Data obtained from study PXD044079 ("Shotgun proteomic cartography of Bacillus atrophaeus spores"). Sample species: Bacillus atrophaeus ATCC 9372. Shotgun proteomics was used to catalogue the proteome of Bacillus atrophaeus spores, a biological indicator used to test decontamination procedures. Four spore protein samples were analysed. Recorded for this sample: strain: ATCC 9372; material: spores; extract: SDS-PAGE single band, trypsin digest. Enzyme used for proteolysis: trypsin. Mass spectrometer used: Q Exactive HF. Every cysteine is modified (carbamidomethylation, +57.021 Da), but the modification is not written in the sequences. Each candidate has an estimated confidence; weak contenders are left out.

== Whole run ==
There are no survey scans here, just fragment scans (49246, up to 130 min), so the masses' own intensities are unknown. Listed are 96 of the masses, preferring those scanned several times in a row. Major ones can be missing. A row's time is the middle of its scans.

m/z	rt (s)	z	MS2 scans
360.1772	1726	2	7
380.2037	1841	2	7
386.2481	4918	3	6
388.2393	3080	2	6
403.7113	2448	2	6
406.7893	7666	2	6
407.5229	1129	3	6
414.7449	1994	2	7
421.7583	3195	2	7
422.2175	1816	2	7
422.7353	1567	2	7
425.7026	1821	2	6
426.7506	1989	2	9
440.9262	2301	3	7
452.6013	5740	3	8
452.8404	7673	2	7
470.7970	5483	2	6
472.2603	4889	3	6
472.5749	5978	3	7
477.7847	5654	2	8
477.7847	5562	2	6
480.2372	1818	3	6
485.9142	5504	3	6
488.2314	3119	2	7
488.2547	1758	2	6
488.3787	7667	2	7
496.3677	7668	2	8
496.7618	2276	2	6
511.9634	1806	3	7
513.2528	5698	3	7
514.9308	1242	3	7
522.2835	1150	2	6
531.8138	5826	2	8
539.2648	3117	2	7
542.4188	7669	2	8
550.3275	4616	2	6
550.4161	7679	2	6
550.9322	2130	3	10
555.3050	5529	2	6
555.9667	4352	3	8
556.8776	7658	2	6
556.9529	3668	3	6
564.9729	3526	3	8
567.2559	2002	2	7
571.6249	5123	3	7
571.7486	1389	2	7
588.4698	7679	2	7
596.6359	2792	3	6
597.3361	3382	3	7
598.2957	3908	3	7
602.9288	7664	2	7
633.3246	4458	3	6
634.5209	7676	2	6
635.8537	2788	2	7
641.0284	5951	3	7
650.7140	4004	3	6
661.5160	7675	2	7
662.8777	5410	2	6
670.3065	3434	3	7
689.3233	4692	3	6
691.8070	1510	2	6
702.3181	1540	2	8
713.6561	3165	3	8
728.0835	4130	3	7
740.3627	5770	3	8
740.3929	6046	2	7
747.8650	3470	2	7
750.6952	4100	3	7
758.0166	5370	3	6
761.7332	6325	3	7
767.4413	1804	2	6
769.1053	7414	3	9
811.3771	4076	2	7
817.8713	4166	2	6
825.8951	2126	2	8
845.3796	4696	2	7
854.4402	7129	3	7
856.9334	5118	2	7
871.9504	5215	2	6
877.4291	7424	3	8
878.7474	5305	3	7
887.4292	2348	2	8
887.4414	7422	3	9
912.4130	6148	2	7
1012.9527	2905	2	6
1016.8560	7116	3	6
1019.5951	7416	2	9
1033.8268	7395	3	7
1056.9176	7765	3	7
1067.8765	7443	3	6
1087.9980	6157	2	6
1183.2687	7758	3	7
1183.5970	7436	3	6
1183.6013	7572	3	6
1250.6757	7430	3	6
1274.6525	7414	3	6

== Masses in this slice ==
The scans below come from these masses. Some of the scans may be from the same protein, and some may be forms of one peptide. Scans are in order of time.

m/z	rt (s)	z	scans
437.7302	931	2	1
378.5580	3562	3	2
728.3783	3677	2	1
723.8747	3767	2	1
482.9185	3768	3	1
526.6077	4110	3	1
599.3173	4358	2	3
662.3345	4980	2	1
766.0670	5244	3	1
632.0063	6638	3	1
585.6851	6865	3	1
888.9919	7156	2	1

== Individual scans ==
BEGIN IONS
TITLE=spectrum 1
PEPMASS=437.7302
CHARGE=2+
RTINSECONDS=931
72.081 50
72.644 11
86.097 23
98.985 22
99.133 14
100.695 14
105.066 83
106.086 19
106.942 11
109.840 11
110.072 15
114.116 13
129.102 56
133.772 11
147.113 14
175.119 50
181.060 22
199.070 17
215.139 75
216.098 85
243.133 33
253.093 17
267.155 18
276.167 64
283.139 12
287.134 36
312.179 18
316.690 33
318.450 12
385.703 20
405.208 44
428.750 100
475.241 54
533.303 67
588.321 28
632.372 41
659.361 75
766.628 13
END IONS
Candidate sequences:
#1 SQAIYHR (prob. 99%)
Source protein: Nucleotidyltransferase-like domain-containing protein (BATR1942_01950, A0ABM5LU24)
Peak labels:
  175.119 y1
  312.179 y2
  475.241 y3
  588.321 y4
  659.361 y5
  216.098 b2
  287.134 b3
  385.703 y6-NH3++
  199.070 b2-NH3
  86.097 imm L/I
  110.072 imm H

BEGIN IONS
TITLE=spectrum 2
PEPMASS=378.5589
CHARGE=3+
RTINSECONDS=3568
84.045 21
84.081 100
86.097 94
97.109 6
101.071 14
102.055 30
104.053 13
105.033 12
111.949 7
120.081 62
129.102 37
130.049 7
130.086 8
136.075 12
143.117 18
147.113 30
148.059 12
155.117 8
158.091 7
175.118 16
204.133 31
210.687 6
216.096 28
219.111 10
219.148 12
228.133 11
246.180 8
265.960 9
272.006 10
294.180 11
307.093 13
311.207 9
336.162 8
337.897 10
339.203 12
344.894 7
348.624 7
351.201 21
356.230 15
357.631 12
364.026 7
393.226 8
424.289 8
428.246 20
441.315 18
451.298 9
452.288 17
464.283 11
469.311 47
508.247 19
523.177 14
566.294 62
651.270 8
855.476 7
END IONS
Candidate sequences:
#1 KLNLVTNFGK (prob. 90%)
Source protein: CDP-diacylglycerol--glycerol-3-phosphate 3-phosphatidyltransferase (BATR1942_06260, A0ABM5LWU7)
Peak labels:
  147.113 y1
  204.133 y2
  351.201 y3
  566.294 y5
  356.230 b3
  469.311 b4
  129.102 y1-H2O
  130.086 y1-NH3
  339.203 b3-NH3
  451.298 b4-H2O
  452.288 b4-NH3
  441.315 a4
  216.096 internal TN
  228.133 internal LN
  428.246 internal NLVT
  84.081 imm K-NH3
  86.097 imm L/I
  120.081 imm F

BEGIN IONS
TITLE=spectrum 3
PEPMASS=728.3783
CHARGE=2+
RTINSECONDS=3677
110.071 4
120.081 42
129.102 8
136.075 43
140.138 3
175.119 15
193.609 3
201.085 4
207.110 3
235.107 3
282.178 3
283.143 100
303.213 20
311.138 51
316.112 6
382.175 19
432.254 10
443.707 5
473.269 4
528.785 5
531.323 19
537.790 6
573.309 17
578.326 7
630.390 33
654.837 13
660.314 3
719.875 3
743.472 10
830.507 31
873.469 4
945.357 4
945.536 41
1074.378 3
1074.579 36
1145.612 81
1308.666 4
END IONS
Candidate sequences:
#1 FYAEDSIVVEKR (prob. 99%)
Source protein: YuaB (BATR1942_13355, A0ABM5M073)
Peak labels:
  175.119 y1
  303.213 y2
  432.254 y3
  531.323 y4
  630.390 y5
  743.472 y6
  830.507 y7
  945.536 y8
  473.269 y8++
  1074.579 y9
  537.790 y9++
  1145.612 y10
  573.309 y10++
  1308.666 y11
  654.837 y11++
  311.138 b2
  382.175 b3
  528.785 y9-H2O++
  283.143 a2
  201.085 internal AE
  207.110 internal YA-CO
  235.107 internal YA
  316.112 internal AED
  120.081 imm F
  136.075 imm Y

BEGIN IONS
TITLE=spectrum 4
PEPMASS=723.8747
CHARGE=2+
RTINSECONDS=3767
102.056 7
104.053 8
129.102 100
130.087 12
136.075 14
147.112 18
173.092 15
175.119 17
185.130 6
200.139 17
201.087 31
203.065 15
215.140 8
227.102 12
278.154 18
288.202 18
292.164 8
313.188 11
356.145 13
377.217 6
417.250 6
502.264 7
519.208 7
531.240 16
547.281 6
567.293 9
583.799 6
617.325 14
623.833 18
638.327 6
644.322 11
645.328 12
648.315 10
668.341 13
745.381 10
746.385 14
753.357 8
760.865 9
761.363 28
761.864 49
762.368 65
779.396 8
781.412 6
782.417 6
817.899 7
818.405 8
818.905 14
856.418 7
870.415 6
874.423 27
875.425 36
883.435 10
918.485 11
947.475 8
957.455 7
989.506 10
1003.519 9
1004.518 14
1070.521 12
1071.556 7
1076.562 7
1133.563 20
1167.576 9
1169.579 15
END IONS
Candidate sequences:
#1 AEIGSAHLYQVMK (prob. 99%)
Source protein: Nucleotidyltransferase-like domain-containing protein (BATR1942_01950, A0ABM5LU24)
Peak labels:
  147.112 y1
  278.154 y2
  377.217 y3
  668.341 y5
  918.485 y7
  989.506 y8
  1076.562 y9
  1133.563 y10
  567.293 y10++
  623.833 y11++
  201.087 b2
  779.396 b8
  1070.521 b10
  1169.579 b11
  129.102 y1-H2O
  130.087 y1-NH3
  648.315 b7-H2O
  173.092 a2
  102.056 imm E
  104.053 imm M
  136.075 imm Y

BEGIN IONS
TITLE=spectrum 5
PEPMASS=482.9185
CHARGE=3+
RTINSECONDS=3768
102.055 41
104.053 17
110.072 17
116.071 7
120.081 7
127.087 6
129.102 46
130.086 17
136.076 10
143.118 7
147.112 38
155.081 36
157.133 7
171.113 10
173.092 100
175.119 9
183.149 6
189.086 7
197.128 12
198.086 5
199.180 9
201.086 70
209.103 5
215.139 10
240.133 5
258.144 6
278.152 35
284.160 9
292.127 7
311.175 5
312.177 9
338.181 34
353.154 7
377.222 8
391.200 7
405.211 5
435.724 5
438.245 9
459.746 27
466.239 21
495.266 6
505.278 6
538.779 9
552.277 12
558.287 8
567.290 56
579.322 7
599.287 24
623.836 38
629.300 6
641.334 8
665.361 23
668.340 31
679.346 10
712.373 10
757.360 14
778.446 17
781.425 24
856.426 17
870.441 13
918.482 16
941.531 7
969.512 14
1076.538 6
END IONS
The same neutral mass as scan 4, in a different charge state and at about the same time. Recurring here: that scan's b2, y1, y2, y3, y5, y7, y10++ and y11++.
Candidate sequences:
#1 AEIGSAHLYQVMK (prob. 99%)
Source protein: Nucleotidyltransferase-like domain-containing protein (BATR1942_01950, A0ABM5LU24)
Peak labels:
  147.112 y1
  278.152 y2
  377.222 y3
  505.278 y4
  668.340 y5
  781.425 y6
  918.482 y7
  459.746 y7++
  495.266 y8++
  538.779 y9++
  567.290 y10++
  623.836 y11++
  201.086 b2
  129.102 y1-H2O
  130.086 y1-NH3
  558.287 y10-H2O++
  679.346 y12-H2O++
  173.092 a2
  143.118 internal IG-CO
  171.113 internal IG
  209.103 internal AH
  240.133 internal IGS-H2O
  258.144 internal IGS
  292.127 internal YQ
  353.154 internal GSAH
  405.211 internal LYQ
  102.055 imm E
  104.053 imm M
  110.072 imm H
  136.076 imm Y

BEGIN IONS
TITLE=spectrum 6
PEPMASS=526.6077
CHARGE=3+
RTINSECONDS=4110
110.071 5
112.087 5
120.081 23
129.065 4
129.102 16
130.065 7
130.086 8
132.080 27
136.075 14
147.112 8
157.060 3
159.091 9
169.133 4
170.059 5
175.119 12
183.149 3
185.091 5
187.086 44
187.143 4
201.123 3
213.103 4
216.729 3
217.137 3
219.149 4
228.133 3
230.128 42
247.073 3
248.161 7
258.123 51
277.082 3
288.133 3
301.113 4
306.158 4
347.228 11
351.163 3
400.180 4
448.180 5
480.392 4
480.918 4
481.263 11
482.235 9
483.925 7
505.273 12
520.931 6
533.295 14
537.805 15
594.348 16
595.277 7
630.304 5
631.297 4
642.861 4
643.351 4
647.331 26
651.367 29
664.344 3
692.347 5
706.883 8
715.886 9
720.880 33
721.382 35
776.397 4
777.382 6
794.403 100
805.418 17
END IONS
Candidate sequences:
#1 M(ox)ENLLRPIYQER (prob. 99%)
Source protein: Nucleotidyltransferase-like domain-containing protein (BATR1942_01950, A0ABM5LU24)
Peak labels:
  175.119 y1
  595.277 y4
  805.418 y6
  481.263 y7++
  537.805 y8++
  594.348 y9++
  651.367 y10++
  715.886 y11++
  277.082 b2
  642.861 y10-NH3++
  706.883 y11-H2O++
  505.273 p-CH4SO+++
  520.931 p-NH3+++
  112.087 imm R-NH3
  136.075 imm Y
Probably mixed in: AWFNGEVTK, charge 2, m/z 526.26; its peaks: y1 147.112, y2 248.161, b2 258.123, y3 347.228, y5 533.295, y6 647.331, y7 794.403

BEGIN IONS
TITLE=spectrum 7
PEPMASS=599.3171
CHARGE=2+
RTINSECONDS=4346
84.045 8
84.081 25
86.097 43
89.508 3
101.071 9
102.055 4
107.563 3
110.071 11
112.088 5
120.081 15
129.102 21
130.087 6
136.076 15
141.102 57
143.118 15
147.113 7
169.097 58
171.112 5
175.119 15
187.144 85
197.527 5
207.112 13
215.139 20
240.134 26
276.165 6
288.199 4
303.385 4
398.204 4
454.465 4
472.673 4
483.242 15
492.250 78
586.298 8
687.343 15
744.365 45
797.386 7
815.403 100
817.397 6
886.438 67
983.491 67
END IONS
Candidate sequences:
#1 TLPAAGTYTFR (prob. 99%)
Source protein: YuaB (BATR1942_13355, A0ABM5M073)
Peak labels:
  175.119 y1
  586.298 y4
  687.343 y5
  744.365 y6
  815.403 y7
  886.438 y8
  983.491 y9
  492.250 y9++
  215.139 b2
  797.386 y7-H2O
  483.242 y9-H2O++
  187.144 a2
  141.102 internal PA-CO
  169.097 internal PA
  240.134 internal PAA
  398.204 internal PAAGT
  86.097 imm L/I
  112.088 imm R-NH3
  120.081 imm F
  136.076 imm Y

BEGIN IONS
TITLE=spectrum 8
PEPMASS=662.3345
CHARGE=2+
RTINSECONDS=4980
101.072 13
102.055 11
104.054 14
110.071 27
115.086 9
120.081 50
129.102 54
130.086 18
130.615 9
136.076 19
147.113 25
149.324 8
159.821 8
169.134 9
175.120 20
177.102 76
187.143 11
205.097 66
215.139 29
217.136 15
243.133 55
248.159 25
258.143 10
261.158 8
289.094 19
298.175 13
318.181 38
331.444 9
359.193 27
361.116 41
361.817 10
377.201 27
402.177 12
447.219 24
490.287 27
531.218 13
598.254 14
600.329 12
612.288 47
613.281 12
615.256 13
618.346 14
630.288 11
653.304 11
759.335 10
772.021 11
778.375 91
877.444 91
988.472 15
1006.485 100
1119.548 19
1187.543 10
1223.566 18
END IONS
Candidate sequences:
#1 GFIEVCQIETK (prob. 99%)
Source protein: Nucleotidyltransferase-like domain-containing protein (BATR1942_01950, A0ABM5LU24)
Peak labels:
  147.113 y1
  248.159 y2
  377.201 y3
  490.287 y4
  618.346 y5
  778.375 y6
  877.444 y7
  1006.485 y8
  205.097 b2
  318.181 b3
  447.219 b4
  129.102 y1-H2O
  130.086 y1-NH3
  359.193 y3-H2O
  600.329 y5-H2O
  988.472 y8-H2O
  177.102 a2
  215.139 internal IE-CO
  243.133 internal IE
  261.158 internal FI
  289.094 internal CQ
  402.177 internal CQI
  531.218 internal CQIE
  101.072 imm Q
  102.055 imm E
  120.081 imm F

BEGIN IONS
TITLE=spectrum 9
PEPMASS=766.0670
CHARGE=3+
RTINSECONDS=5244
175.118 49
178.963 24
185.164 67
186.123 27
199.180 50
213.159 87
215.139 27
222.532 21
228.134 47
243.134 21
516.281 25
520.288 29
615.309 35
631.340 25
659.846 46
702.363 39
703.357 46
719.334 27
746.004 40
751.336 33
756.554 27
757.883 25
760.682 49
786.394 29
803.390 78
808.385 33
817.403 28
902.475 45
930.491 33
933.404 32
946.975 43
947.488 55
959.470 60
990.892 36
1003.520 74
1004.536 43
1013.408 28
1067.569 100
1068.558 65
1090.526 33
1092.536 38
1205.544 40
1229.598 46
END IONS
Candidate sequences:
#1 IEVIDRGFHPETTVWNQVR (prob. 90%)
Source protein: Nucleotidyltransferase-like domain-containing protein (BATR1942_01950, A0ABM5LU24)
Peak labels:
  175.118 y1
  516.281 y4
  702.363 y5
  902.475 y7
  1003.520 y8
  1229.598 y10
  615.309 y10++
  243.134 b2
  930.491 b8
  1067.569 b9
  215.139 a2

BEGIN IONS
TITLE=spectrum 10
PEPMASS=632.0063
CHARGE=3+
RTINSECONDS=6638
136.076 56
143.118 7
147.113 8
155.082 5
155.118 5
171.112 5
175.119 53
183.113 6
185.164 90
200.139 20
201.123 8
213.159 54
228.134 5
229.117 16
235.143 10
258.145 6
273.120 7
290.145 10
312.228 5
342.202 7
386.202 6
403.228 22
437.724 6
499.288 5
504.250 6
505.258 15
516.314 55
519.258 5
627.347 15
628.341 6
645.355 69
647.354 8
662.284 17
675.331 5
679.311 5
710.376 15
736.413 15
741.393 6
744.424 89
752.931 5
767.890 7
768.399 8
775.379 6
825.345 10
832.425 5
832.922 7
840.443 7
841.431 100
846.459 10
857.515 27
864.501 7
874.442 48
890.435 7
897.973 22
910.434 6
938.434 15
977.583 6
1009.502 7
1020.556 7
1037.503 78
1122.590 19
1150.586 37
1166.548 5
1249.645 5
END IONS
Candidate sequences:
#1 VLFDRNEYIVELIDR (prob. 99%)
Source protein: Nucleotidyltransferase-like domain-containing protein (BATR1942_01950, A0ABM5LU24)
Peak labels:
  175.119 y1
  290.145 y2
  403.228 y3
  516.314 y4
  645.355 y5
  744.424 y6
  857.515 y7
  710.376 y11++
  767.890 y12++
  841.431 y13++
  897.973 y14++
  213.159 b2
  874.442 b7
  437.724 b7++
  1037.503 b8
  519.258 b8++
  1150.586 b9
  1249.645 b10
  273.120 y2-NH3
  386.202 y3-NH3
  499.288 y4-NH3
  627.347 y5-H2O
  832.425 y13-H2O++
  832.922 y13-NH3++
  185.164 a2
  1009.502 a8
  1122.590 a9
  201.123 internal VE-CO
  229.117 internal VE
  342.202 internal IVE
  136.076 imm Y

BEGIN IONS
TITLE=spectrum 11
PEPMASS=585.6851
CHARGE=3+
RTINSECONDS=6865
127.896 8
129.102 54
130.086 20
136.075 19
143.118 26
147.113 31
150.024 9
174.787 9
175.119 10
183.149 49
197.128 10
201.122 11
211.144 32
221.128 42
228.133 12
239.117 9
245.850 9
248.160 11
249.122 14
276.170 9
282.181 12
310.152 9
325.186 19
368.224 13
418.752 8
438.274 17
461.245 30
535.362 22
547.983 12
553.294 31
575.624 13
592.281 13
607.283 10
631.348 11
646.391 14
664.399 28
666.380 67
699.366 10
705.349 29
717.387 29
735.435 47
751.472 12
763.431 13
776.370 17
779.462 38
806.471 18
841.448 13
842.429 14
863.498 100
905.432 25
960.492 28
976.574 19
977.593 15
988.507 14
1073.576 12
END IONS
Candidate sequences:
#1 LPLNLDLLGAAEFKLK (prob. 98%)
Source protein: YuaB (BATR1942_13355, A0ABM5M073)
Peak labels:
  147.113 y1
  535.362 y4
  664.399 y5
  735.435 y6
  368.224 y6++
  806.471 y7
  863.498 y8
  976.574 y9
  211.144 b2
  438.274 b4
  666.380 b6
  779.462 b7
  129.102 y1-H2O
  130.086 y1-NH3
  646.391 y5-H2O
  183.149 a2
  751.472 a7
  228.133 internal LN
  276.170 internal FK
  325.186 internal PLN
  553.294 internal PLNLD

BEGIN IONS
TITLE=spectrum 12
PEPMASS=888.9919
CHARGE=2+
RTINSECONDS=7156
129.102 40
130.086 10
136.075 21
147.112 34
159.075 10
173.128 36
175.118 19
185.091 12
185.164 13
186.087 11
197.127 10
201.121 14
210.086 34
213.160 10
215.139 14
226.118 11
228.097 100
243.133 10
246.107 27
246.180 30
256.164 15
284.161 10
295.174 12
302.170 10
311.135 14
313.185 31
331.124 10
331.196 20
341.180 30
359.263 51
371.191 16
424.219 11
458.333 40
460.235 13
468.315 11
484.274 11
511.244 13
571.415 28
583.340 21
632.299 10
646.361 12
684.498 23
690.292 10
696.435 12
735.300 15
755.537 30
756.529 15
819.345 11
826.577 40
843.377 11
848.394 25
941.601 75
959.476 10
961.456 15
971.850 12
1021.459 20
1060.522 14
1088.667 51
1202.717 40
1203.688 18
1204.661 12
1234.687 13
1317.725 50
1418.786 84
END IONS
Candidate sequences:
#1 ASSITDNFDAALLVIVK (prob. 99%)
Source protein: Nucleotidyltransferase-like domain-containing protein (BATR1942_01950, A0ABM5LU24)
Peak labels:
  147.112 y1
  246.180 y2
  359.263 y3
  458.333 y4
  571.415 y5
  684.498 y6
  755.537 y7
  826.577 y8
  941.601 y9
  1088.667 y10
  1202.717 y11
  1317.725 y12
  1418.786 y13
  159.075 b2
  246.107 b3
  460.235 b5
  129.102 y1-H2O
  130.086 y1-NH3
  228.097 b3-H2O
  341.180 b4-H2O
  819.345 b8-NH3
  173.128 internal SI-CO
  185.164 internal LV-CO
  197.127 internal IT-H2O
  201.121 internal SI
  213.160 internal LV
  215.139 internal IT
  256.164 internal AAL
  284.161 internal SIT-H2O
  302.170 internal SIT
  331.124 internal TDN
  371.191 internal DAAL

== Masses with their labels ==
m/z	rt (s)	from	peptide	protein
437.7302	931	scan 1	SQAIYHR	Nucleotidyltransferase-like domain-containing protein (A0ABM5LU24)
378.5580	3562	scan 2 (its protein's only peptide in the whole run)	KLNLVTNFGK	CDP-diacylglycerol--glycerol-3-phosphate 3-phosphatidyltransferase (A0ABM5LWU7) (rests on one peptide)
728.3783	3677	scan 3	FYAEDSIVVEKR	YuaB (A0ABM5M073)
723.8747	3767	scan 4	AEIGSAHLYQVMK	Nucleotidyltransferase-like domain-containing protein (A0ABM5LU24)
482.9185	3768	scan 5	AEIGSAHLYQVMK	Nucleotidyltransferase-like domain-containing protein (A0ABM5LU24)
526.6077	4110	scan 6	M(ox)ENLLRPIYQER	Nucleotidyltransferase-like domain-containing protein (A0ABM5LU24)
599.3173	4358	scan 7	TLPAAGTYTFR	YuaB (A0ABM5M073)
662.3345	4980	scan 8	GFIEVCQIETK	Nucleotidyltransferase-like domain-containing protein (A0ABM5LU24)
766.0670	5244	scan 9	IEVIDRGFHPETTVWNQVR	Nucleotidyltransferase-like domain-containing protein (A0ABM5LU24)
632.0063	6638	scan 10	VLFDRNEYIVELIDR	Nucleotidyltransferase-like domain-containing protein (A0ABM5LU24)
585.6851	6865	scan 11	LPLNLDLLGAAEFKLK	YuaB (A0ABM5M073)
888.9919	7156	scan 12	ASSITDNFDAALLVIVK	Nucleotidyltransferase-like domain-containing protein (A0ABM5LU24)

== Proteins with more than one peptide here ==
- Scans 1, 4, 5, 6, 8, 9, 10 and 12: 7 peptides of Nucleotidyltransferase-like domain-containing protein (BATR1942_01950, A0ABM5LU24). These scans cover residues 1-12, 30-46, 95-109, 162-180, 219-231 and 265-282 of its 294 residues.
- Scans 3, 7 and 11: 3 peptides of YuaB (BATR1942_13355, A0ABM5M073). These scans cover residues 115-130, 135-145 and 157-168 of its 179 residues.